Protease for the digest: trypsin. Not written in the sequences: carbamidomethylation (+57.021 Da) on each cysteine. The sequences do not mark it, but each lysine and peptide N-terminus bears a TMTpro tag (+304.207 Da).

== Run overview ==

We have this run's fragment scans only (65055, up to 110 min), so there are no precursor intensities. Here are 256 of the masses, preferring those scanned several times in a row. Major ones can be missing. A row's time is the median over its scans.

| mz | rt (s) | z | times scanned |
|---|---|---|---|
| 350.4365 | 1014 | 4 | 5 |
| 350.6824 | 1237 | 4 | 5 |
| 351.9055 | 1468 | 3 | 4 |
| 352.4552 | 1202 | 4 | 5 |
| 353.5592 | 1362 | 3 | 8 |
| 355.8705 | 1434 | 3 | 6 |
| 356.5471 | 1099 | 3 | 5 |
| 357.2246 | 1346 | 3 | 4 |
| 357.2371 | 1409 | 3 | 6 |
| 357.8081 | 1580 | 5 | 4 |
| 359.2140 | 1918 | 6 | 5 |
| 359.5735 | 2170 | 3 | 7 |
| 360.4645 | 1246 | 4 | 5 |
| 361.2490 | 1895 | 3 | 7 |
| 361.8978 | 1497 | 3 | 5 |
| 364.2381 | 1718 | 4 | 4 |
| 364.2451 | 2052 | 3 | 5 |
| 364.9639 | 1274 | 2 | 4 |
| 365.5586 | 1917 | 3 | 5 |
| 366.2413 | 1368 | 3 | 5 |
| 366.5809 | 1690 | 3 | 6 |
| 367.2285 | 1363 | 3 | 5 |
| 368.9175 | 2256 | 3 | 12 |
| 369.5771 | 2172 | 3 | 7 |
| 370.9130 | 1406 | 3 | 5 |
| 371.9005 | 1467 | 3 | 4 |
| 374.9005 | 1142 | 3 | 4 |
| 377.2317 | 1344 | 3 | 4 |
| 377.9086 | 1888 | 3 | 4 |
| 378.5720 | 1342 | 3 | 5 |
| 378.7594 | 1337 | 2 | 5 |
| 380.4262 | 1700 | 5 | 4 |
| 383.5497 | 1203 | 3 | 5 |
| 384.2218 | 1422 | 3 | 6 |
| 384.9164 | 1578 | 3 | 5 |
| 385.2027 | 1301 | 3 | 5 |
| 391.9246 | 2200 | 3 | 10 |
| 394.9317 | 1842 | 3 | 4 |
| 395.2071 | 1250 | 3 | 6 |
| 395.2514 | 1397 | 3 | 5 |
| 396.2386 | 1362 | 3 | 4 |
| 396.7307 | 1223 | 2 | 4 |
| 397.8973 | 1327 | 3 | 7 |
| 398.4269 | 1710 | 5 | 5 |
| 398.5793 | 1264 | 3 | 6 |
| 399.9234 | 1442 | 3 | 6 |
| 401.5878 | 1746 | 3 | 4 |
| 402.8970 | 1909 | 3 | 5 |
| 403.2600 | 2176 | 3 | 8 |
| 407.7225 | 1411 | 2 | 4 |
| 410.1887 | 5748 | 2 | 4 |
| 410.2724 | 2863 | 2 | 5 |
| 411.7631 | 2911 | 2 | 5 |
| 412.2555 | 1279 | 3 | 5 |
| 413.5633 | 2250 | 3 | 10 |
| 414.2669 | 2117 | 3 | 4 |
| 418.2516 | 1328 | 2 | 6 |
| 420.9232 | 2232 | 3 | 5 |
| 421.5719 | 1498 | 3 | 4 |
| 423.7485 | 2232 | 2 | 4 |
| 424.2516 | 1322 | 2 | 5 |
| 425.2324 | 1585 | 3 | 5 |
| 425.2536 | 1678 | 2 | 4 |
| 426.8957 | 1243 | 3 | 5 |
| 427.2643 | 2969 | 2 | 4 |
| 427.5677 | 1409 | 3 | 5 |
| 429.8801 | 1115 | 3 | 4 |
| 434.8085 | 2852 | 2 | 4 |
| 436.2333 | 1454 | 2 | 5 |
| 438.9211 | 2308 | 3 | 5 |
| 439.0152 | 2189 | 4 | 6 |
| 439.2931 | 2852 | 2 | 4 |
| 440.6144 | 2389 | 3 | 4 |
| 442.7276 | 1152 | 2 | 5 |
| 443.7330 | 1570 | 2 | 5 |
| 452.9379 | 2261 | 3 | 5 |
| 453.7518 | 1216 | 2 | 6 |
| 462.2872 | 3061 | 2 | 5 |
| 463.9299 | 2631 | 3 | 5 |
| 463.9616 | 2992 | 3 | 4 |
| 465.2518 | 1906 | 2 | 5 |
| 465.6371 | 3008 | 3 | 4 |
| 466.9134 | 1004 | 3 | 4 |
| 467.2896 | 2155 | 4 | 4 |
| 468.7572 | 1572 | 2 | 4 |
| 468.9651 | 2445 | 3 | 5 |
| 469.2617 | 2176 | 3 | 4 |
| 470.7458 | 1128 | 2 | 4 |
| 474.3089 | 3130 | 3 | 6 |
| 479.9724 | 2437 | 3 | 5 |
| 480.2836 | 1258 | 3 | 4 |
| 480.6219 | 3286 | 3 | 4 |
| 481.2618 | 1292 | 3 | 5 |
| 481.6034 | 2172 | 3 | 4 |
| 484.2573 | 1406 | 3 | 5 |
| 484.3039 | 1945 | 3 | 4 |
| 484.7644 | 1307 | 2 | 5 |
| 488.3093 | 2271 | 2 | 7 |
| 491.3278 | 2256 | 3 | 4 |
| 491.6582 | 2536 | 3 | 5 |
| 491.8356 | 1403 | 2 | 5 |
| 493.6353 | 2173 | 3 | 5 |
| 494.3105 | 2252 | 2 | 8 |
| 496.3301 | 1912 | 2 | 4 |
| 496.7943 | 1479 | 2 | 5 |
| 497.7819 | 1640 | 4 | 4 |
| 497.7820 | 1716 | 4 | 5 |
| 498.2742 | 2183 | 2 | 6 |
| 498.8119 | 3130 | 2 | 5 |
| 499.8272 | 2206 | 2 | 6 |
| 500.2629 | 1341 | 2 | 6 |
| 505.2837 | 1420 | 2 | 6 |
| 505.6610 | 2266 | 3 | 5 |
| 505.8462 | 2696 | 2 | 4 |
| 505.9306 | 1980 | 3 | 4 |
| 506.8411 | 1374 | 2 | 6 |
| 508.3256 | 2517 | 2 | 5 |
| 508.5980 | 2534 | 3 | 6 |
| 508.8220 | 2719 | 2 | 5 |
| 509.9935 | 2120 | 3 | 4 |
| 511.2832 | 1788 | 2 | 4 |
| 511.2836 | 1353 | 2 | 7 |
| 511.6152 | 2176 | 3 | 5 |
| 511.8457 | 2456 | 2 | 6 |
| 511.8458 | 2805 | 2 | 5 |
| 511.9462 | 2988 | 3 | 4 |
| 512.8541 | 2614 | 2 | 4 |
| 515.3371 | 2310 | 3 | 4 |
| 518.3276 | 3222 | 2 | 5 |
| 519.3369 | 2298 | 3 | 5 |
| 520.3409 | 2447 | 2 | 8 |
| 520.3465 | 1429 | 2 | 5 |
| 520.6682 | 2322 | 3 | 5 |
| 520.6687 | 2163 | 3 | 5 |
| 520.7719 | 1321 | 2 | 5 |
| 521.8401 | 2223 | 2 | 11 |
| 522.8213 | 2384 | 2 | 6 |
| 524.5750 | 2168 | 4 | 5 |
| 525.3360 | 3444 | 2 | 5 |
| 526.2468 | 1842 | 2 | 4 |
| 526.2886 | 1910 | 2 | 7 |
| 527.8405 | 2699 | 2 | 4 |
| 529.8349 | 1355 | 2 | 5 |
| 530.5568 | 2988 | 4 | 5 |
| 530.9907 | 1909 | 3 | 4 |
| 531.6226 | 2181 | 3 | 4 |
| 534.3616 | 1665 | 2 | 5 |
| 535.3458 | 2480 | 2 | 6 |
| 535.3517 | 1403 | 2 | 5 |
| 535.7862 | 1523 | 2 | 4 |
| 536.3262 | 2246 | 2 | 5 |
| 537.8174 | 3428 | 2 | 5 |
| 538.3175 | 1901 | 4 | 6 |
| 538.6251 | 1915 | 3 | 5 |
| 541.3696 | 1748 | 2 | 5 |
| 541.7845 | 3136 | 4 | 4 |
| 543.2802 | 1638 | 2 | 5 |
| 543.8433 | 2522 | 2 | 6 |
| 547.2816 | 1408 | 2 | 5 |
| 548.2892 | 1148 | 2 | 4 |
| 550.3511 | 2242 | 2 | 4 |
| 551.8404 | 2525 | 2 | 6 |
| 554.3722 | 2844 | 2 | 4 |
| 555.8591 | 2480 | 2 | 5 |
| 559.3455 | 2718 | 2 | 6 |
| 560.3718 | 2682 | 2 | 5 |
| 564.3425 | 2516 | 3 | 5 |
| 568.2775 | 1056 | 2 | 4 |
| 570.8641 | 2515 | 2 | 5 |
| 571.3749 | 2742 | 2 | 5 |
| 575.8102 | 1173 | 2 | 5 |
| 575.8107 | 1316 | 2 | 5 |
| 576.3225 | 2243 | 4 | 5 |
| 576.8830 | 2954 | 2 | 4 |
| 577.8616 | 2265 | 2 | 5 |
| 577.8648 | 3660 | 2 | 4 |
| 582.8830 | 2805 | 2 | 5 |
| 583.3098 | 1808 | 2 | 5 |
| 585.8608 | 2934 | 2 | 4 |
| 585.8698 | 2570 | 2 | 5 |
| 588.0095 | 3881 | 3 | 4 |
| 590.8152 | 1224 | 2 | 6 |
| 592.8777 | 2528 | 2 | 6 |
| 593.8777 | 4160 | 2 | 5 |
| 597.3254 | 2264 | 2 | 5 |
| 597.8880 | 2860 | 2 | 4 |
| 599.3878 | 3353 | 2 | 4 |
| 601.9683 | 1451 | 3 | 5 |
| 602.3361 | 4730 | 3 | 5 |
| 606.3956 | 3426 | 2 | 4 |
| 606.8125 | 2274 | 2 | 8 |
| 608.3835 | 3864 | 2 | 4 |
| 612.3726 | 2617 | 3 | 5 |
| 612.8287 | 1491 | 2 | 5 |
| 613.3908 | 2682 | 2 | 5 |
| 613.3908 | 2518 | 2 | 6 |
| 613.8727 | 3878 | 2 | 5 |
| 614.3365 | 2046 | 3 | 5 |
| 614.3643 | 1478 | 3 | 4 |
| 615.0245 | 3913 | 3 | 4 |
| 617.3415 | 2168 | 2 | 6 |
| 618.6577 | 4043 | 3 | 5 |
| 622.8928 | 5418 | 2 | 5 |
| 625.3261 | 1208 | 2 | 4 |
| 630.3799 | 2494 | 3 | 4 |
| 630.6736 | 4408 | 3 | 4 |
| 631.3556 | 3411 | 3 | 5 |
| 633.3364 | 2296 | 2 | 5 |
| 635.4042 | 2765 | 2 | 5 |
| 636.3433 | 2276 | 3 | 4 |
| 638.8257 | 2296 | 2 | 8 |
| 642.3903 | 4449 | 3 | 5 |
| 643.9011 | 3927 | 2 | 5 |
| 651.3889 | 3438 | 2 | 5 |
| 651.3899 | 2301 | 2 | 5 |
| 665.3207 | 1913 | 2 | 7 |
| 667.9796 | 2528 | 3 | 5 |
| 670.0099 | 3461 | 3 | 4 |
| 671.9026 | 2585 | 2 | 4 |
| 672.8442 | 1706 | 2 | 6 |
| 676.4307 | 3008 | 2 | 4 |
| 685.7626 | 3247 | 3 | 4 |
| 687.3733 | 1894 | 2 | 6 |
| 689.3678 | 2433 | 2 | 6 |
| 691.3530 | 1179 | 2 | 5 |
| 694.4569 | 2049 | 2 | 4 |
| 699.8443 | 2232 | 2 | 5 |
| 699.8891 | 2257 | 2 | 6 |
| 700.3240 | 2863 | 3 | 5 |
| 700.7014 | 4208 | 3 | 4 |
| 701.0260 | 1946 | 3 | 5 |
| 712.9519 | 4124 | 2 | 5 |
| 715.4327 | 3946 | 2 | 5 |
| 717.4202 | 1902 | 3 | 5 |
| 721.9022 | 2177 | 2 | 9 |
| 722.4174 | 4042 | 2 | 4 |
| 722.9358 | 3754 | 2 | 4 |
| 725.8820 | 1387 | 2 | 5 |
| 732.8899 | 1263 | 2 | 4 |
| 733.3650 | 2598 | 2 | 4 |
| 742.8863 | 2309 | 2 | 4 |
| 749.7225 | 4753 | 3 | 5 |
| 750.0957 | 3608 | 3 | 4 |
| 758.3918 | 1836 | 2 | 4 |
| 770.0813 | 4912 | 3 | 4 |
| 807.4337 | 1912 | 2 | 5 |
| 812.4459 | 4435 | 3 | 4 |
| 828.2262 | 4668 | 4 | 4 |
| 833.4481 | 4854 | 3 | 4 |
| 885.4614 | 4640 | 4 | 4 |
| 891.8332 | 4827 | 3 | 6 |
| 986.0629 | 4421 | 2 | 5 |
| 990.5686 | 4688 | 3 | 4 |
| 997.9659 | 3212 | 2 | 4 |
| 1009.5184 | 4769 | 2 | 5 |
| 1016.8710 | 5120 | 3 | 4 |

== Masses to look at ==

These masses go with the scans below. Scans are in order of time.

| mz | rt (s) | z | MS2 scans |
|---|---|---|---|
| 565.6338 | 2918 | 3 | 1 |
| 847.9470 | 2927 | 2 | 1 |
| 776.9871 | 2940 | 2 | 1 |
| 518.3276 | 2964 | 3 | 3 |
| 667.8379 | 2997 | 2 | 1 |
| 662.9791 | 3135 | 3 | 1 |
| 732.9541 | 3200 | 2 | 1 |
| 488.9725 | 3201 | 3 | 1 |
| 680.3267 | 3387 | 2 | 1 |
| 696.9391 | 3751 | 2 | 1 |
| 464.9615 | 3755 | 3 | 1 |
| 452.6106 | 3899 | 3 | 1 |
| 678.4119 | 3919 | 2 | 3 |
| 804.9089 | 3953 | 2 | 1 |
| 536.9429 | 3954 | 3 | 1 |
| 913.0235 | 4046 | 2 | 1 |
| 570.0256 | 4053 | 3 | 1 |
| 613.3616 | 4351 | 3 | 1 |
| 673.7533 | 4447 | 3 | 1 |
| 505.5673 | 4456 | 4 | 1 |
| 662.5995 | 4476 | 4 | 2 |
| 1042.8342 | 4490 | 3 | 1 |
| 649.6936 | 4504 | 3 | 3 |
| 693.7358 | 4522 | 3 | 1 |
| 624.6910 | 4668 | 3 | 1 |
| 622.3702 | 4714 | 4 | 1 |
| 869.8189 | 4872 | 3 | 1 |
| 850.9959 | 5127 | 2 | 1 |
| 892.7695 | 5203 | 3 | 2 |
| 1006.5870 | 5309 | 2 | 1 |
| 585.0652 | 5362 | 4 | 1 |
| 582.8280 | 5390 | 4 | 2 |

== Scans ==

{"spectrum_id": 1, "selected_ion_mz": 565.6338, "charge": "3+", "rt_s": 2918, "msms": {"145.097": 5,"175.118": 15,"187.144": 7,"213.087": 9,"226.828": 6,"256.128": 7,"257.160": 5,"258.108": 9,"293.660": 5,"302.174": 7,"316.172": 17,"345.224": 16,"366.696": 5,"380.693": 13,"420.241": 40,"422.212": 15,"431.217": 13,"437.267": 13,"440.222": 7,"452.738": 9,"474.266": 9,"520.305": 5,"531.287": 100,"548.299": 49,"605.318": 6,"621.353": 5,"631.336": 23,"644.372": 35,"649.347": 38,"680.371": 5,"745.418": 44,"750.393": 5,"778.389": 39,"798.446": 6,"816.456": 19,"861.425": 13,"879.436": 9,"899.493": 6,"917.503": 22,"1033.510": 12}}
Call: DQTETATLGEAVR
Confidence in the match: 99%
Annotation: 175.118 y1 | 345.224 y3 | 474.266 y4 | 531.287 y5 | 644.372 y6 | 745.418 y7 | 816.456 y8 | 917.503 y9 | 420.241 b1 | 548.299 b2 | 649.347 b3 | 778.389 b4 | 879.436 b5 | 257.160 y2-NH3 | 798.446 y8-H2O | 899.493 y9-H2O | 631.336 b3-H2O | 861.425 b5-H2O | 1033.510 b7-H2O | 520.305 a2 | 621.353 a3 | 750.393 a4 | 258.108 int(GEA)

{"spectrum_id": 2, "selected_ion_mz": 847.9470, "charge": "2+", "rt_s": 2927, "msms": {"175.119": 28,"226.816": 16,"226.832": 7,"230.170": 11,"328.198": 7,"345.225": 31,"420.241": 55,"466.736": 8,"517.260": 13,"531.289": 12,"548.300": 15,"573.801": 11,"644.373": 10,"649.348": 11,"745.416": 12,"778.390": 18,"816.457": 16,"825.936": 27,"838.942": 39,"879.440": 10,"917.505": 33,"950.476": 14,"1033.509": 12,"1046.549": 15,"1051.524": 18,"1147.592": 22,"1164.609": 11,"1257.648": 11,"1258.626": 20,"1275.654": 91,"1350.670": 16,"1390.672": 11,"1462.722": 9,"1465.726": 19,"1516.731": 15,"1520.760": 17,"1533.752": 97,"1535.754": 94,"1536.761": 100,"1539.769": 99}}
The same neutral mass as scan 1, at another charge and at about the same time. Recurring here: that scan's b5, y1, y3, y5, y6, y7, y8 and y9.
Call: DQTETATLGEAVR
Confidence in the match: 99%
Annotation: 175.119 y1 | 345.225 y3 | 531.289 y5 | 644.373 y6 | 745.416 y7 | 816.457 y8 | 917.505 y9 | 1046.549 y10 | 1147.592 y11 | 1275.654 y12 | 420.241 b1 | 548.300 b2 | 649.348 b3 | 778.390 b4 | 879.440 b5 | 950.476 b6 | 1051.524 b7 | 1164.609 b8 | 1350.670 b10 | 328.198 y3-NH3 | 1257.648 y12-H2O | 1258.626 y12-NH3 | 1033.509 b7-H2O | 838.942 precursor-H2O 2+

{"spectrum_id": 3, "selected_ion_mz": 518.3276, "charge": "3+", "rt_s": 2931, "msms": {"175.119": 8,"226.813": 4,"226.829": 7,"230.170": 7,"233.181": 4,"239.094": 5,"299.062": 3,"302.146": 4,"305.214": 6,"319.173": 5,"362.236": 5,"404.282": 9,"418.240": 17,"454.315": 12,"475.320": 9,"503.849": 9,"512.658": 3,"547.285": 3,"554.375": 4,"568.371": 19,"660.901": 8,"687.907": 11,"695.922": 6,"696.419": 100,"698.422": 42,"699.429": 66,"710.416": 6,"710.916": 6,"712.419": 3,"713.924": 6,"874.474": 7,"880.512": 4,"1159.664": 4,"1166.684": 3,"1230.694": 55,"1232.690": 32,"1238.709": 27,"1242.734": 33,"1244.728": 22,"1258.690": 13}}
Call: GIKVEVSGR
Confidence in the match: 99%
Annotation: 175.119 y1 | 319.173 y3 | 418.240 y4 | 547.285 y5 | 362.236 b1 | 475.320 b2 | 454.315 b3 2+ | 503.849 b4 2+ | 568.371 b5 2+ | 302.146 y3-NH3 | 305.214 cleaved tag

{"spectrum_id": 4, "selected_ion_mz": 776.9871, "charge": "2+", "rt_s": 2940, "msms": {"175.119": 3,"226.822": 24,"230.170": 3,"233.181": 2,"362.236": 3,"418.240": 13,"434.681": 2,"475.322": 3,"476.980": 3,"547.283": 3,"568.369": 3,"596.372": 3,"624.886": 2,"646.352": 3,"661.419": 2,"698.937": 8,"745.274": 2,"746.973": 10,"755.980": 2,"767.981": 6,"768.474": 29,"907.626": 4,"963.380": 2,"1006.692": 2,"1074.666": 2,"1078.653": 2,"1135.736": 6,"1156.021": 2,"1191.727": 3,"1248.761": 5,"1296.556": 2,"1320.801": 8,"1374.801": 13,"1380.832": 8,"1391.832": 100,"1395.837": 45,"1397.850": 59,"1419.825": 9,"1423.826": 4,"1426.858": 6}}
Same neutral mass as scan 3, at another charge and at about the same time. Shared peaks include scan 3's b1, b2, b5 2+, y1, y4 and y5.
Call: GIKVEVSGR
Confidence in the match: 99%
Annotation: 175.119 y1 | 418.240 y4 | 547.283 y5 | 646.352 y6 | 1078.653 y7 | 1191.727 y8 | 596.372 y8 2+ | 362.236 b1 | 475.322 b2 | 907.626 b3 | 1006.692 b4 | 1135.736 b5 | 568.369 b5 2+ | 661.419 b7 2+ | 767.981 precursor-H2O 2+ | 768.474 precursor-NH3 2+

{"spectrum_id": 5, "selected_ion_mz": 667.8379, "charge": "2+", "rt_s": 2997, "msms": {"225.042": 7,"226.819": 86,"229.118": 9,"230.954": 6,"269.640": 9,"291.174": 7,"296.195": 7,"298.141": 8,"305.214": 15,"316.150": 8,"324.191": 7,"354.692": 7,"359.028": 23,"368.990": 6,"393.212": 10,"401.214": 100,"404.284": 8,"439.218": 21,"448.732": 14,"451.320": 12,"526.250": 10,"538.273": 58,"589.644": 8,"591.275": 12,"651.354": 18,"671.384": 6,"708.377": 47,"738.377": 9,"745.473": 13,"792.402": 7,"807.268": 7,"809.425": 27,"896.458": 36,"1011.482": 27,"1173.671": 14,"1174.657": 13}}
Call: no reliable match

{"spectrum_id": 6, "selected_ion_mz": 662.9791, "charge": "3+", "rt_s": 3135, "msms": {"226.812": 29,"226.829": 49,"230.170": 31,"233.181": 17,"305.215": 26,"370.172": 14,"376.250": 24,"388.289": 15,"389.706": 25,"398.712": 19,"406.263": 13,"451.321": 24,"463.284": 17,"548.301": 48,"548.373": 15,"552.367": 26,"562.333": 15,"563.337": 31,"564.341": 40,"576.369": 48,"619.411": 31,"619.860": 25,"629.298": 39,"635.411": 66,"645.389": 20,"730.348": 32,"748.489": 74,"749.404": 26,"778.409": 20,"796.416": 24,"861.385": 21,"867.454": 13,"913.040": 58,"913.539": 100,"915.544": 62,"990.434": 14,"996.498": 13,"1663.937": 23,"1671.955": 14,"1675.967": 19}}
Call: QDFTAEEMTGNAPDR picked at isotope +1
Confidence in the match: 99%
Annotation: 629.298 y6 | 730.348 y7 | 861.385 y8 | 990.434 y9 | 548.301 b2 | 796.416 b4 | 867.454 b5 | 996.498 b6 | 370.172 y3-NH3 | 778.409 b4-H2O | 305.215 cleaved tag

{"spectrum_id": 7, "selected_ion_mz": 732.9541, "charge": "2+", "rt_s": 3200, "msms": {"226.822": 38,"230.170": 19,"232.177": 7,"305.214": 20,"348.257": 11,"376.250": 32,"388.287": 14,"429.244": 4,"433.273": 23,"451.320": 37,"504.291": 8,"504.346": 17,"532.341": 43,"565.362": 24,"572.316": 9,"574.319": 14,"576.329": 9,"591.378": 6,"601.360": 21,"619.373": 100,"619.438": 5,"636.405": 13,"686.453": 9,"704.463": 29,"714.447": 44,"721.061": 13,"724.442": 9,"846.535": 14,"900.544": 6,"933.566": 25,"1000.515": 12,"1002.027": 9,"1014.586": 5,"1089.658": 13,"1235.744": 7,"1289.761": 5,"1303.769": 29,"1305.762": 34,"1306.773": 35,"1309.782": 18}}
Call: AGVSIPANK
Confidence in the match: 99%
Annotation: 451.320 y1 | 565.362 y2 | 636.405 y3 | 846.535 y5 | 933.566 y6 | 1089.658 y8 | 376.250 b1 | 433.273 b2 | 532.341 b3 | 619.373 b4 | 900.544 b7 | 1014.586 b8 | 601.360 b4-H2O | 714.447 b5-H2O | 348.257 a1 | 504.346 a3 | 591.378 a4 | 724.442 precursor-NH3 2+ | 305.214 cleaved tag

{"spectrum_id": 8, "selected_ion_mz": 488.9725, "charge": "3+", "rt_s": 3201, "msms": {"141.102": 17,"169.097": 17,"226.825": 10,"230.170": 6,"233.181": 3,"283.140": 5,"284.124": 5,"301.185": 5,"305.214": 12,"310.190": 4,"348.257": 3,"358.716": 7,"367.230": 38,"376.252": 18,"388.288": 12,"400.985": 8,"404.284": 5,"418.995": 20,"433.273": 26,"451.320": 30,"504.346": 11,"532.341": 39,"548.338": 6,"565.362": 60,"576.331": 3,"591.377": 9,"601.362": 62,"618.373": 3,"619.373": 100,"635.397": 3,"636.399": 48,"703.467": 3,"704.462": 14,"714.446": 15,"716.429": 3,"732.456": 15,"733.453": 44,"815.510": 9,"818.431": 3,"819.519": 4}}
The same neutral mass as scan 7, at another charge and at about the same time. Shared peaks include scan 7's b1, b2, b3, b4, y1, y2 and y3.
Call: AGVSIPANK
Confidence in the match: 99%
Annotation: 451.320 y1 | 565.362 y2 | 636.399 y3 | 733.453 y4 | 367.230 y4 2+ | 376.252 b1 | 433.273 b2 | 532.341 b3 | 619.373 b4 | 732.456 b5 | 548.338 y2-NH3 | 310.190 y3-NH3 2+ | 716.429 y4-NH3 | 358.716 y4-NH3 2+ | 601.362 b4-H2O | 714.446 b5-H2O | 348.257 a1 | 504.346 a3 | 591.377 a4 | 704.462 a5 | 141.102 int(PA-CO) | 169.097 int(PA) | 283.140 int(PAN) | 305.214 cleaved tag

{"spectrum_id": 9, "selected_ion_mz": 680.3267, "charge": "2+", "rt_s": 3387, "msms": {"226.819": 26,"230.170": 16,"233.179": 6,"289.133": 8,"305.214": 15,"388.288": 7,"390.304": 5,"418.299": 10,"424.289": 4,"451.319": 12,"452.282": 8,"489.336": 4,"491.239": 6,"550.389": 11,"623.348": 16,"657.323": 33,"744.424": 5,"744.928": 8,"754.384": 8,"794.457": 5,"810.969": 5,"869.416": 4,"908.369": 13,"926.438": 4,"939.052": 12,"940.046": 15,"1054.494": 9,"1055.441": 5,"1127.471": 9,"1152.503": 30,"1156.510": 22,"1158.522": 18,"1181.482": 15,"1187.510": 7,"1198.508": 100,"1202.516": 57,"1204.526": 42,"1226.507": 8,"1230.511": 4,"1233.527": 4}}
Call: FGNMS(+27.99)GQMR
Confidence in the match: 40%
Annotation: 491.239 y4 | 908.369 y8 | 452.282 b1 | 623.348 b3 | 754.384 b4 | 869.416 b5 | 926.438 b6 | 1054.494 b7 | 289.133 y2-NH3 | 424.289 a1 | 305.214 cleaved tag

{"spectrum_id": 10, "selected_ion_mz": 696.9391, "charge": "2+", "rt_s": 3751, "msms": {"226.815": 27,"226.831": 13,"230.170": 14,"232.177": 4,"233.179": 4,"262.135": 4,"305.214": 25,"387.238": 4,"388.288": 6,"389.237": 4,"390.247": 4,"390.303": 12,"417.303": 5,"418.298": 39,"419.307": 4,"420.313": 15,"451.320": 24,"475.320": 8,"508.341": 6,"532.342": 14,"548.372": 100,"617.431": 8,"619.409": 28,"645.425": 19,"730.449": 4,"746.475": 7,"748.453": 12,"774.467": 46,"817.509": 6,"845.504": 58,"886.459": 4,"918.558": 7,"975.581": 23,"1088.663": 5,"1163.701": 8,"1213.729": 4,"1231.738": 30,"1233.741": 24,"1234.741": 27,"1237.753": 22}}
Call: LGGLEAPK
Confidence in the match: 99%
Annotation: 451.320 y1 | 548.372 y2 | 619.409 y3 | 748.453 y4 | 918.558 y6 | 975.581 y7 | 418.298 b1 | 475.320 b2 | 532.342 b3 | 645.425 b4 | 774.467 b5 | 845.504 b6 | 730.449 y4-H2O | 390.303 a1 | 617.431 a4 | 746.475 a5 | 817.509 a6 | 305.214 cleaved tag

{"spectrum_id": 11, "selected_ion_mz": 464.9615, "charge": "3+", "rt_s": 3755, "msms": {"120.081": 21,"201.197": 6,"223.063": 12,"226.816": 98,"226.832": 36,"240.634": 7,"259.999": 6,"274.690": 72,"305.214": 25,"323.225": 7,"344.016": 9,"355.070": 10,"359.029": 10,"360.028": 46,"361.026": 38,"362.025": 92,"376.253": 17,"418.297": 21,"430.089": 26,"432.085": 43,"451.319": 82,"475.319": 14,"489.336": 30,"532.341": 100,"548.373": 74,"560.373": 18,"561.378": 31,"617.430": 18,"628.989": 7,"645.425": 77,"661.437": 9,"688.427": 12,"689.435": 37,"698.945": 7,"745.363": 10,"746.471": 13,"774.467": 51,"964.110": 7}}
Same neutral mass as scan 10, in a different charge state and at about the same time. Shared peaks include scan 10's b1, b2, b3, b4, b5, y1 and y2.
Call: LGGLEAPK
Confidence in the match: 99%
Annotation: 451.319 y1 | 548.373 y2 | 274.690 y2 2+ | 418.297 b1 | 475.319 b2 | 532.341 b3 | 645.425 b4 | 774.467 b5 | 617.430 a4 | 746.471 a5 | 305.214 cleaved tag

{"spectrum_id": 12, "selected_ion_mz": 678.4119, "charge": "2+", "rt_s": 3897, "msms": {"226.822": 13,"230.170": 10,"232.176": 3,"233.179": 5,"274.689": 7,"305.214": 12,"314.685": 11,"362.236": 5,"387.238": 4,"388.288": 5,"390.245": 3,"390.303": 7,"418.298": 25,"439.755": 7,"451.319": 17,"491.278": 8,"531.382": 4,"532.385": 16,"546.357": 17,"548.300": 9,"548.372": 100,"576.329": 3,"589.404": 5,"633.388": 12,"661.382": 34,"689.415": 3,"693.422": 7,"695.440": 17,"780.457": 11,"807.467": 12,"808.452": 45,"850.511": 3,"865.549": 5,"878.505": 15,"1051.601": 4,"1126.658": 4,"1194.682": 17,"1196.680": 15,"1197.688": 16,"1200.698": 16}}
Call: GEGLFPK
Confidence in the match: 99%
Annotation: 451.319 y1 | 548.372 y2 | 695.440 y3 | 865.549 y5 | 362.236 b1 | 491.278 b2 | 548.300 b3 | 661.382 b4 | 808.452 b5 | 633.388 a4 | 780.457 a5 | 305.214 cleaved tag

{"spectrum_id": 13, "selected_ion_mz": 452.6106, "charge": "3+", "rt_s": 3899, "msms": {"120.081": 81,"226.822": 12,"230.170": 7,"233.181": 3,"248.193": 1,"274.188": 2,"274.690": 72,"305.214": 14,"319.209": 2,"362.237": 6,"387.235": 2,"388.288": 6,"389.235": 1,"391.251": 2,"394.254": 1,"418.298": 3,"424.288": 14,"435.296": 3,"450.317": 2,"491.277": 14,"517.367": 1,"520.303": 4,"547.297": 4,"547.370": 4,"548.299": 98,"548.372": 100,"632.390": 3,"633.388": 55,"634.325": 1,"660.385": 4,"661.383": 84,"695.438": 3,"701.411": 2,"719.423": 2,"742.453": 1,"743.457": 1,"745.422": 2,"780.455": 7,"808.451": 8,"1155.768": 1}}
Same neutral mass as scan 12, at another charge and at about the same time. Shared peaks include scan 12's b1, b2, b3, b4, b5, y2 and y3.
Call: GEGLFPK
Confidence in the match: 98%
Annotation: 548.372 y2 | 274.690 y2 2+ | 695.438 y3 | 362.237 b1 | 491.277 b2 | 548.299 b3 | 661.383 b4 | 808.451 b5 | 520.303 a3 | 633.388 a4 | 780.455 a5 | 120.081 F immonium | 305.214 cleaved tag

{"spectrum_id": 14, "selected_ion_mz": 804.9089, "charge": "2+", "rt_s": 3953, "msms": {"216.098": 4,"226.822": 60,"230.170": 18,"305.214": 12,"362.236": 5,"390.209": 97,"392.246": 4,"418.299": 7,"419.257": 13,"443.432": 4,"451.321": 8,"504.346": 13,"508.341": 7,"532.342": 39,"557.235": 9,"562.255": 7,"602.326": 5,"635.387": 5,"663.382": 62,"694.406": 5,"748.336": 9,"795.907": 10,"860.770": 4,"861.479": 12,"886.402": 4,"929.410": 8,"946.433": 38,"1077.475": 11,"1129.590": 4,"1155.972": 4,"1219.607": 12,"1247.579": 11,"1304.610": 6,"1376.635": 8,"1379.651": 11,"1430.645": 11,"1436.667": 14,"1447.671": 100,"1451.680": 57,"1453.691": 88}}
Call: GGLMPTWGDSQR
Confidence in the match: 99%
Annotation: 390.209 y3 | 562.255 y5 | 748.336 y6 | 946.433 y8 | 1077.475 y9 | 1247.579 y11 | 362.236 b1 | 419.257 b2 | 532.342 b3 | 663.382 b4 | 861.479 b6 | 1219.607 b9 | 929.410 y8-NH3 | 504.346 a3 | 635.387 a4 | 795.907 precursor-H2O 2+ | 216.098 int(SQ) | 557.235 int(PTWGD) | 305.214 cleaved tag

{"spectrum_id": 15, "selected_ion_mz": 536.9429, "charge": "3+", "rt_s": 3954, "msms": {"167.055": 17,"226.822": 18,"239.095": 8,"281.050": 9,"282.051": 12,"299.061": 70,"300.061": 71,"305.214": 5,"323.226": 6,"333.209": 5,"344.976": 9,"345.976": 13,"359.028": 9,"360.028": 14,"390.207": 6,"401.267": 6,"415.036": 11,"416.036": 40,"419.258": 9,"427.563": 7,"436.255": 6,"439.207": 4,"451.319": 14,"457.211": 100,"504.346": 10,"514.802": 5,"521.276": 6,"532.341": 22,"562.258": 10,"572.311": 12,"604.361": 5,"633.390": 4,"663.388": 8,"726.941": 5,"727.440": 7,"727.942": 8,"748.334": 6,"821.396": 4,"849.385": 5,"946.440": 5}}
Same neutral mass as scan 14, in a different charge state and at about the same time. Recurring here: that scan's b2, b3, b4, y3, y5, y6 and y8.
Call: GGLMPTWGDSQR
Confidence in the match: 90%
Annotation: 390.207 y3 | 562.258 y5 | 748.334 y6 | 849.385 y7 | 946.440 y8 | 419.258 b2 | 532.341 b3 | 663.388 b4 | 504.346 a3 | 305.214 cleaved tag

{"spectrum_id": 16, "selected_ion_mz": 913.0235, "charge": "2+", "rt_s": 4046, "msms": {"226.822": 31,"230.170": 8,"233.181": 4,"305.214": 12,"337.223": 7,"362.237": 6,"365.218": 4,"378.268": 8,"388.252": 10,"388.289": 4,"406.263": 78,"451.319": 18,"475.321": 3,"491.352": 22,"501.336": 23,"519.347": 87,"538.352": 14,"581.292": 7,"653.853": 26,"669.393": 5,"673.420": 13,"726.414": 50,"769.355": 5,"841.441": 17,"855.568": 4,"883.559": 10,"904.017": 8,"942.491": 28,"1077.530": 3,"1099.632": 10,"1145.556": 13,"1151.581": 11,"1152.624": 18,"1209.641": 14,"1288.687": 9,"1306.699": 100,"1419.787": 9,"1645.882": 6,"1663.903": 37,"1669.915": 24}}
Call: TIPGPITDGMSK
Confidence in the match: 99%
Annotation: 451.319 y1 | 538.352 y2 | 669.393 y3 | 726.414 y4 | 841.441 y5 | 942.491 y6 | 1152.624 y8 | 1209.641 y9 | 1306.699 y10 | 653.853 y10 2+ | 1419.787 y11 | 406.263 b1 | 519.347 b2 | 673.420 b4 | 883.559 b6 | 1099.632 b8 | 1288.687 y10-H2O | 501.336 b2-H2O | 378.268 a1 | 491.352 a2 | 855.568 a6 | 904.017 precursor-H2O 2+ | 365.218 int(IPGP) | 581.292 int(PGPITD) | 305.214 cleaved tag

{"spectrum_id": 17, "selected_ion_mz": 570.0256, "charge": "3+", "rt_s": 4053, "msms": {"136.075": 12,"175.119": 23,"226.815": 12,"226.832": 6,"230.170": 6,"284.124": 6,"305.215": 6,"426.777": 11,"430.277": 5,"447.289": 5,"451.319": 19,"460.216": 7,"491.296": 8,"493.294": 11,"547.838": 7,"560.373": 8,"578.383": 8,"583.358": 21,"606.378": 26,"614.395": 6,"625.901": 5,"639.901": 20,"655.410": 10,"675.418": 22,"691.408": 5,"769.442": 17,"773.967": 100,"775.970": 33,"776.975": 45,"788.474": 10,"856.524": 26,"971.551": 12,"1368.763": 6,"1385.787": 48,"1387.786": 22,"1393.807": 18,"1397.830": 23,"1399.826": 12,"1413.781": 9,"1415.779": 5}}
Call: KDELALALAR
Confidence in the match: 99%
Annotation: 175.119 y1 | 430.277 y4 | 614.395 y6 | 856.524 y8 | 971.551 y9 | 426.777 b2 2+ | 491.296 b3 2+ | 547.838 b4 2+ | 583.358 b5 2+ | 639.901 b6 2+ | 675.418 b7 2+ | 305.215 cleaved tag

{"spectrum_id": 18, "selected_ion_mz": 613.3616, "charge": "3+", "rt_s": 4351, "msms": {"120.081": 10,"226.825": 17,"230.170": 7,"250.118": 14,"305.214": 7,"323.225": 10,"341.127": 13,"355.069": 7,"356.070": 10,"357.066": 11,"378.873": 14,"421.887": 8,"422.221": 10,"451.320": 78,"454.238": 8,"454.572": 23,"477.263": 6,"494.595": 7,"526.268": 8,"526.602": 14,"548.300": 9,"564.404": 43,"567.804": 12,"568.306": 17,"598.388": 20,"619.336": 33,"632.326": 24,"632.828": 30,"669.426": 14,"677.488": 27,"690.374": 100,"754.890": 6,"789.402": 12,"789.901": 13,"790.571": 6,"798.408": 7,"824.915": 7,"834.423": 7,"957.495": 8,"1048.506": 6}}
Call: GDAAAPTCILLK
Confidence in the match: 99%
Annotation: 451.320 y1 | 564.404 y2 | 677.488 y3 | 790.571 y4 | 477.263 b2 | 548.300 b3 | 619.336 b4 | 690.374 b5 | 1048.506 b8 | 305.214 cleaved tag

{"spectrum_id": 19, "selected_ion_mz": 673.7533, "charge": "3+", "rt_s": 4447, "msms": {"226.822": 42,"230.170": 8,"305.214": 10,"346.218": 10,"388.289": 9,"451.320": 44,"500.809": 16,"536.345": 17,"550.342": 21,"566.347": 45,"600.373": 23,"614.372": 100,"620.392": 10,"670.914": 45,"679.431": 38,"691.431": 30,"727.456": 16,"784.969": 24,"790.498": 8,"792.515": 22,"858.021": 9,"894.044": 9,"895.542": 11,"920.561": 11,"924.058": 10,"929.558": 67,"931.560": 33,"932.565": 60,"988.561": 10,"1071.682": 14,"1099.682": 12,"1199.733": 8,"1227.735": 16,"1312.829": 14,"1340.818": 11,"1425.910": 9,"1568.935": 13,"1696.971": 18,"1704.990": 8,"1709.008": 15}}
Call: ERPVLTVQLLDK
Confidence in the match: 99%
Annotation: 451.320 y1 | 566.347 y2 | 679.431 y3 | 792.515 y4 | 500.809 b6 2+ | 1099.682 b7 | 550.342 b7 2+ | 1227.735 b8 | 614.372 b8 2+ | 1340.818 b9 | 670.914 b9 2+ | 727.456 b10 2+ | 1568.935 b11 | 784.969 b11 2+ | 1071.682 a7 | 1312.829 a9 | 305.214 cleaved tag

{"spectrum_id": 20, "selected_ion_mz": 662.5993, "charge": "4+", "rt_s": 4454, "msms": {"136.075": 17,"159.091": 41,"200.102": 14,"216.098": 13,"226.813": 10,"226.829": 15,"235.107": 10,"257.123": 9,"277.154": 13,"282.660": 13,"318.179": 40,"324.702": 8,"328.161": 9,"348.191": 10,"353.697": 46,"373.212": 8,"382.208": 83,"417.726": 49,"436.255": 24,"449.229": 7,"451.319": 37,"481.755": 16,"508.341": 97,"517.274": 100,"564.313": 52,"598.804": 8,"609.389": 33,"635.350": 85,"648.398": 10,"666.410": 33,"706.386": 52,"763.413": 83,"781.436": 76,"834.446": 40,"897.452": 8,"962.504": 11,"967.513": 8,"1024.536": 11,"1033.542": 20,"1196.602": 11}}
Call: MQAAGAQAYLVNTGWN(+0.98)GTGK
Confidence in the match: 99%
Annotation: 451.319 y1 | 508.341 y2 | 609.389 y3 | 666.410 y4 | 781.436 y5 | 967.513 y6 | 1024.536 y7 | 436.255 b1 | 564.313 b2 | 635.350 b3 | 706.386 b4 | 763.413 b5 | 834.446 b6 | 962.504 b7 | 1033.542 b8 | 1196.602 b9 | 648.398 y4-H2O | 324.702 y4-H2O 2+ | 200.102 int(QA) | 216.098 int(NT) | 235.107 int(AY) | 257.123 int(GAQ) | 277.154 int(YL) | 328.161 int(QAAG) | 348.191 int(AYL) | 136.075 Y immonium | 159.091 W immonium

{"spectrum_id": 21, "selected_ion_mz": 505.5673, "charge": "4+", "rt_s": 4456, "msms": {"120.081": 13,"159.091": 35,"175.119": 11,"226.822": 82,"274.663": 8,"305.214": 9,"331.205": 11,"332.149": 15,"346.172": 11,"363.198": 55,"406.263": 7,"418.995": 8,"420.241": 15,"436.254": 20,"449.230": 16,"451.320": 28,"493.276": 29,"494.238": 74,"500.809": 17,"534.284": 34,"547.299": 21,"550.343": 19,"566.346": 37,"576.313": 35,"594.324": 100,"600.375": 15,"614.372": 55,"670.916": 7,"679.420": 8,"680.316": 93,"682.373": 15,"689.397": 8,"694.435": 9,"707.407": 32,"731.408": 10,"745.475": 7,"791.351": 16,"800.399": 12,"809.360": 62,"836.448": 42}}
The same neutral mass as scan 19, in a different charge state and at about the same time. Recurring here: scan 19's b6 2+, b7 2+, b8 2+, b9 2+, y1 and y2.
Call: ERPVLTVQLLDK
Confidence in the match: 99%
Annotation: 451.320 y1 | 566.346 y2 | 500.809 b6 2+ | 550.343 b7 2+ | 614.372 b8 2+ | 670.916 b9 2+ | 406.263 a1 | 305.214 cleaved tag
Apparently also in the isolation window: MGTIEWMSTR, charge 3, m/z 505.93; its peaks: 175.119 y1 | 363.198 y3 | 493.276 b2 | 494.238 y4 | 594.324 b3 | 680.316 y5 | 707.407 b4 | 809.360 y6 | 836.448 b5

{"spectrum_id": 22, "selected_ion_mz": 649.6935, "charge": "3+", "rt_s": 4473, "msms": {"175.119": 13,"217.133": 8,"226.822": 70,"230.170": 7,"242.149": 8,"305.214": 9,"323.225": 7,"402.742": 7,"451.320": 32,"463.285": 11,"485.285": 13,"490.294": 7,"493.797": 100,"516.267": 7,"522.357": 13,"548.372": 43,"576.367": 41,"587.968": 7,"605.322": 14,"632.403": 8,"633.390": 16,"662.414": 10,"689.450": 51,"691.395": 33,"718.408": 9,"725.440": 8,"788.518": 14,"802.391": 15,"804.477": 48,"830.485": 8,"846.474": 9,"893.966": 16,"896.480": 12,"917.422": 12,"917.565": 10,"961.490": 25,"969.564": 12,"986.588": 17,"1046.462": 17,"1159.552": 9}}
Call: SALLVLEDGTQFHGR
Confidence in the match: 99%
Annotation: 175.119 y1 | 516.267 y4 | 802.391 y7 | 917.422 y8 | 1046.462 y9 | 1159.552 y10 | 463.285 b2 | 576.367 b3 | 689.450 b4 | 788.518 b5 | 548.372 a3 | 305.214 cleaved tag
Apparently also in the isolation window: SDIALIQIQNPK, charge 3, m/z 650.06; its peaks: 451.320 y1 | 662.414 y3 | 691.395 b4 | 804.477 b5 | 917.565 b6

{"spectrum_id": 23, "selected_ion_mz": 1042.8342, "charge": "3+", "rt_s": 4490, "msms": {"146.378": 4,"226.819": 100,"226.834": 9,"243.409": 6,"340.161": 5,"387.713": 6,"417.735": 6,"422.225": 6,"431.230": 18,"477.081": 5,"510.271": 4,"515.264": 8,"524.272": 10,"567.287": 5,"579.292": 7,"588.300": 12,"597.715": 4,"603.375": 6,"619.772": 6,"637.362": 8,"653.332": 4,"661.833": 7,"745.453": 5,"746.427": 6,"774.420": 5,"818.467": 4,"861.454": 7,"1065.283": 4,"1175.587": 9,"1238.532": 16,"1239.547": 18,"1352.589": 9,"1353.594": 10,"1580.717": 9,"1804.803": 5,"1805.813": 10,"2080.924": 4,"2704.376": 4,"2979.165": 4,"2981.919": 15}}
Call: FGQHSWQFPQGGINPGESAEQAMYR
Confidence in the match: 90%
Annotation: 1238.532 y11 | 619.772 y11 2+ | 1352.589 y12 | 1804.803 y17 | 637.362 b3 | 774.420 b4 | 387.713 b4 2+ | 861.454 b5 | 431.230 b5 2+ | 524.272 b6 2+ | 1175.587 b7 | 588.300 b7 2+ | 661.833 b8 2+ | 422.225 b5-H2O 2+ | 515.264 b6-H2O 2+ | 579.292 b7-H2O 2+ | 746.427 a4 | 340.161 int(PQGG) | 567.287 int(PQGGIN) | 1239.547 y11 isotope | 1353.594 y12 isotope | 1805.813 y17 isotope

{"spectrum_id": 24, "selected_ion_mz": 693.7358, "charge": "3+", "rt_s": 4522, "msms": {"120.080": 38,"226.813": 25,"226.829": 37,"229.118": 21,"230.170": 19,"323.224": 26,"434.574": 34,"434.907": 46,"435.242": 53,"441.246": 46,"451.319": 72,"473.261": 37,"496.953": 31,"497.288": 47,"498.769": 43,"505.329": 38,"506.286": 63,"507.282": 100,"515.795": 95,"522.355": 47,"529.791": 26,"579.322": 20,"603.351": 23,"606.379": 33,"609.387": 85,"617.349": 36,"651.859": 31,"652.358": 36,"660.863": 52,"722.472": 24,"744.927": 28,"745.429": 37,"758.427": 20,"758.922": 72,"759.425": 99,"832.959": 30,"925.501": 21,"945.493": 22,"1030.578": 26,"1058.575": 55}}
Call: SLTND(-18.01)QIVEALSAK
Confidence in the match: 80%
Annotation: 451.319 y1 | 522.355 y2 | 609.387 y3 | 722.472 y4 | 505.329 b2 | 606.379 b3 | 945.493 b6 | 1058.575 b7 | 1030.578 a7

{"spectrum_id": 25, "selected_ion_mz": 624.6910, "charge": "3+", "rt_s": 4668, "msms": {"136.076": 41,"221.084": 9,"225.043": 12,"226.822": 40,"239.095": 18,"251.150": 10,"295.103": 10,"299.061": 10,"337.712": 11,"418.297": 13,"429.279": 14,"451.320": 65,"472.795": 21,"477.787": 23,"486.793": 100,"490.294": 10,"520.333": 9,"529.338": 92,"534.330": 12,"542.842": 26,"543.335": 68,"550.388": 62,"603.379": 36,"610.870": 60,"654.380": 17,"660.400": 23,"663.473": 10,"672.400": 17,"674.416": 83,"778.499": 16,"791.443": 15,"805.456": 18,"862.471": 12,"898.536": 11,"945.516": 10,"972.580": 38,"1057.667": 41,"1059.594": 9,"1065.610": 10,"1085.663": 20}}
Call: GAGLAMGTMDIVK
Confidence in the match: 99%
Annotation: 451.320 y1 | 550.388 y2 | 663.473 y3 | 778.499 y4 | 490.294 b3 | 603.379 b4 | 674.416 b5 | 805.456 b6 | 862.471 b7 | 945.516 b8-H2O

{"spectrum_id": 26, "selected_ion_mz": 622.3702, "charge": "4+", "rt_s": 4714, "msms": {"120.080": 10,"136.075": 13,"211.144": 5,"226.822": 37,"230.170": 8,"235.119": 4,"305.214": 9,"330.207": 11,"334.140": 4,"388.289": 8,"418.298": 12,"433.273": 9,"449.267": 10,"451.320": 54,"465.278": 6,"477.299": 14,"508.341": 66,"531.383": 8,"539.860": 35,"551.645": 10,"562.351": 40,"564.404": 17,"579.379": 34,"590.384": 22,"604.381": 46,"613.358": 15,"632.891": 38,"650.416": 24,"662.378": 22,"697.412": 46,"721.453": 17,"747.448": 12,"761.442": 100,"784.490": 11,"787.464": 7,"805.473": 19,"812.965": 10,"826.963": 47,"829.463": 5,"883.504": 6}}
Call: ILDKEGEQMLAAAGK
Confidence in the match: 90%
Annotation: 451.320 y1 | 508.341 y2 | 579.379 y3 | 650.416 y4 | 721.453 y5 | 418.298 b1 | 531.383 b2 | 539.860 b4 2+ | 604.381 b5 2+ | 632.891 b6 2+ | 697.412 b7 2+ | 761.442 b8 2+ | 826.963 b9 2+ | 883.504 b10 2+ | 562.351 y3-NH3 | 305.214 cleaved tag

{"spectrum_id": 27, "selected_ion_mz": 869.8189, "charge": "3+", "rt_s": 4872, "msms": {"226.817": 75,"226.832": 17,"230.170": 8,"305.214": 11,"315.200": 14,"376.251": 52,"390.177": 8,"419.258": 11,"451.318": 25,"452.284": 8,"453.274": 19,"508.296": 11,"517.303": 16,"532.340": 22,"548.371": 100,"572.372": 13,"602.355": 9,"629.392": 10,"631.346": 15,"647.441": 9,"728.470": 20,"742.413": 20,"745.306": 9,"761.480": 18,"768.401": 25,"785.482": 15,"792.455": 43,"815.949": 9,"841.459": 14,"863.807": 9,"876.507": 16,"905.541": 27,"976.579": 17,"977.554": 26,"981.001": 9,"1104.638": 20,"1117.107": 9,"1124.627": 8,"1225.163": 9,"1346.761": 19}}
Call: APVGVGFTVVDHFTN(+0.98)NVPK
Confidence in the match: 95%
Annotation: 451.318 y1 | 548.371 y2 | 647.441 y3 | 761.480 y4 | 876.507 y5 | 977.554 y6 | 1124.627 y7 | 631.346 y8 2+ | 376.251 b1 | 572.372 b3 | 629.392 b4 | 785.482 b6 | 1346.761 b11 | 742.413 b12 2+ | 815.949 b13 2+ | 981.001 b16 2+ | 863.807 precursor-H2O 3+ | 305.214 cleaved tag

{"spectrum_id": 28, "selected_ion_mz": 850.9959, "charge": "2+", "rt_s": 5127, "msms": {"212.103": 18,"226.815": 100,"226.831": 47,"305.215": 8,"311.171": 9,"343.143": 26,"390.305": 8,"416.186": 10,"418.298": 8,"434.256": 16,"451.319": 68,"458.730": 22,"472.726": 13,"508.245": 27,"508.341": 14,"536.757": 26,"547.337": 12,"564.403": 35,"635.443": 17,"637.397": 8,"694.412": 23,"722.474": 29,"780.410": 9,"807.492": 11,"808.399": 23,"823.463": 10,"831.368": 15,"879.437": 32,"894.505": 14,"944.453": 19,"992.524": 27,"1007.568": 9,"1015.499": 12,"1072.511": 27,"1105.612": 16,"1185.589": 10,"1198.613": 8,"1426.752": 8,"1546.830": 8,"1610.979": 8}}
Call: ELFLAEGWK
Confidence in the match: 99%
Annotation: 451.319 y1 | 637.397 y2 | 823.463 y4 | 894.505 y5 | 434.256 b1 | 547.337 b2 | 694.412 b3 | 807.492 b4 | 1007.568 b6 | 305.215 cleaved tag

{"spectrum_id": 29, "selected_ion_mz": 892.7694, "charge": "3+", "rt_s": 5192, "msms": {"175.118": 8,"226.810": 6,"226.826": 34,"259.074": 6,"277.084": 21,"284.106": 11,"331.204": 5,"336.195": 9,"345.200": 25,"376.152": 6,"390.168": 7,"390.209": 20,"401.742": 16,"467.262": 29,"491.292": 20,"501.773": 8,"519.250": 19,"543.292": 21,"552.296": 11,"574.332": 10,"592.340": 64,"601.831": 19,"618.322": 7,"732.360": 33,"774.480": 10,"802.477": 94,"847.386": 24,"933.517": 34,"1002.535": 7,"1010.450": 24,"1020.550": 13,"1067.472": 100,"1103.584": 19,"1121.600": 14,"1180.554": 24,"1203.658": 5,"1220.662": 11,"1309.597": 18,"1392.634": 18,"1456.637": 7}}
Call: WTPIMSTVM(+15.99)EIGYDNVESQR
Confidence in the match: 99%
Annotation: 175.118 y1 | 390.209 y3 | 519.250 y4 | 618.322 y5 | 732.360 y6 | 847.386 y7 | 1010.450 y8 | 1067.472 y9 | 1180.554 y10 | 1309.597 y11 | 1456.637 y12 | 491.292 b1 | 592.340 b2 | 802.477 b4 | 933.517 b5 | 1020.550 b6 | 1121.600 b7 | 1220.662 b8 | 1392.634 y12-CH4SO | 574.332 b2-H2O | 1002.535 b6-H2O | 1103.584 b7-H2O | 774.480 a4 | 259.074 int(M(+15.99)E-H2O) | 277.084 int(M(+15.99)E) | 376.152 int(VM(+15.99)E) | 390.168 int(M(+15.99)EI)

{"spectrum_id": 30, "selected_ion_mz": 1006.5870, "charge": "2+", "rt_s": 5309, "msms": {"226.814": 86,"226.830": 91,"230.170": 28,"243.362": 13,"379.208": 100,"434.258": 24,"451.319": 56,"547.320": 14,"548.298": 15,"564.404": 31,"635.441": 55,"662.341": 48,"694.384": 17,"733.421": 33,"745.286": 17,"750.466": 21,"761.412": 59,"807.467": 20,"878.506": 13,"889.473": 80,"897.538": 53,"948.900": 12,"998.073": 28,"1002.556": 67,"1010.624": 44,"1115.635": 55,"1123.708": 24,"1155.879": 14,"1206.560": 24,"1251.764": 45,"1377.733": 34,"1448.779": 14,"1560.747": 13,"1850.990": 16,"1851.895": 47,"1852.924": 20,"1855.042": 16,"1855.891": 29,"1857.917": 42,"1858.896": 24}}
Call: ENNVQIIFDALK
Confidence in the match: 99%
Annotation: 451.319 y1 | 564.404 y2 | 635.441 y3 | 750.466 y4 | 897.538 y5 | 1010.624 y6 | 1123.708 y7 | 1251.764 y8 | 434.258 b1 | 548.298 b2 | 662.341 b3 | 761.412 b4 | 889.473 b5 | 1002.556 b6 | 1115.635 b7 | 1377.733 b9 | 1448.779 b10 | 733.421 a4 | 998.073 precursor-NH3 2+

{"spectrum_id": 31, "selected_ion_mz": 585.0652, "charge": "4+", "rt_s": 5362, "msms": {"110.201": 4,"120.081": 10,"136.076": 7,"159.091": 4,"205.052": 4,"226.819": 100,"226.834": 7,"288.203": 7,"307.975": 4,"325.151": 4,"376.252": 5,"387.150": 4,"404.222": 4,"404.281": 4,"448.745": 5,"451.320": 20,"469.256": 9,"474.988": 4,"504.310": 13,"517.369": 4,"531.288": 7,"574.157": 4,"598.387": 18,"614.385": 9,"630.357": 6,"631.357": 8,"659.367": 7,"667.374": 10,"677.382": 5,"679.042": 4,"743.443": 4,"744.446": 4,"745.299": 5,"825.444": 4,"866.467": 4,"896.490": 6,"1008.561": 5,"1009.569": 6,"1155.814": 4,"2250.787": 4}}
Call: AQYAQAADEAMATLFK
Confidence in the match: 90%
Annotation: 451.320 y1 | 598.387 y2 | 376.252 b1 | 504.310 b2 | 667.374 b3 | 866.467 b5 | 387.150 int(AADE) | 120.081 F immonium | 136.076 Y immonium
Apparently also in the isolation window: EVGSFALLVAGDLR, charge 3, m/z 584.34; its peaks: 288.203 y2 | 531.288 y5 | 630.357 y6 | 677.382 b4 | 743.443 y7

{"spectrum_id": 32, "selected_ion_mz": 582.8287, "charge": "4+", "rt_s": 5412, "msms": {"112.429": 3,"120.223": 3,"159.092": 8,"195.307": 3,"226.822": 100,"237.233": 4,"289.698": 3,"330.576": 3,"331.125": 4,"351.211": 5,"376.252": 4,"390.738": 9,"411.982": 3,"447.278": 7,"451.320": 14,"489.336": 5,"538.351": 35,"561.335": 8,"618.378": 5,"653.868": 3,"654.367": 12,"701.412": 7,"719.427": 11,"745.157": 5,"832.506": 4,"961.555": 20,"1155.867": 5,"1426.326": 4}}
Call: ALETLEWLTTNDVSK
Confidence in the match: 99%
Annotation: 451.320 y1 | 538.351 y2 | 376.252 b1 | 489.336 b2 | 618.378 b3 | 719.427 b4 | 832.506 b5 | 961.555 b6 | 701.412 b4-H2O | 331.125 int(TND) | 159.092 W immonium

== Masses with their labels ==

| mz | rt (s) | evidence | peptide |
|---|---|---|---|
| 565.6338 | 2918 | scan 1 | DQTETATLGEAVR |
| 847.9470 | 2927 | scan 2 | DQTETATLGEAVR |
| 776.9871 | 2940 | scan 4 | GIKVEVSGR |
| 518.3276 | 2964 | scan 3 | GIKVEVSGR |
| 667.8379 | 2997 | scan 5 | unlabelled |
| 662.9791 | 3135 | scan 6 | QDFTAEEMTGNAPDR picked at isotope +1 |
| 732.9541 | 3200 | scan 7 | AGVSIPANK |
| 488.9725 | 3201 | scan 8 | AGVSIPANK |
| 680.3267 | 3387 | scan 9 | FGNMS(+27.99)GQMR (only a guess) |
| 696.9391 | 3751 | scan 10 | LGGLEAPK |
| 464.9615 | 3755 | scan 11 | LGGLEAPK |
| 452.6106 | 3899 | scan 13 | GEGLFPK |
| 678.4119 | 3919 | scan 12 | GEGLFPK |
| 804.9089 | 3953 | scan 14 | GGLMPTWGDSQR |
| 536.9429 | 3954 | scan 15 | GGLMPTWGDSQR |
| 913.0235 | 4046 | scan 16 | TIPGPITDGMSK |
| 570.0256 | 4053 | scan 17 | KDELALALAR |
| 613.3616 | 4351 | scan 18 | GDAAAPTCILLK |
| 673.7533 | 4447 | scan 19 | ERPVLTVQLLDK |
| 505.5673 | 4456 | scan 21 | ERPVLTVQLLDK |
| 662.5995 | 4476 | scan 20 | MQAAGAQAYLVNTGWN(+0.98)GTGK |
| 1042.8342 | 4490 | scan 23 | FGQHSWQFPQGGINPGESAEQAMYR |
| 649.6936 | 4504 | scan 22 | SALLVLEDGTQFHGR |
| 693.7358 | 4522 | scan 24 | SLTND(-18.01)QIVEALSAK (uncertain) |
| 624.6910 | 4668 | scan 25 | GAGLAMGTMDIVK |
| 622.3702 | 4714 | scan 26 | ILDKEGEQMLAAAGK |
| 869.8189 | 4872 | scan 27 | APVGVGFTVVDHFTN(+0.98)NVPK |
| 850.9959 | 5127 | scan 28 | ELFLAEGWK |
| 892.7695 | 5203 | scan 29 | WTPIMSTVM(+15.99)EIGYDNVESQR |
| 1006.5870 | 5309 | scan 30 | ENNVQIIFDALK |
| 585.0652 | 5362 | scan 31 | AQYAQAADEAMATLFK |
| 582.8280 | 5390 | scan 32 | ALETLEWLTTNDVSK |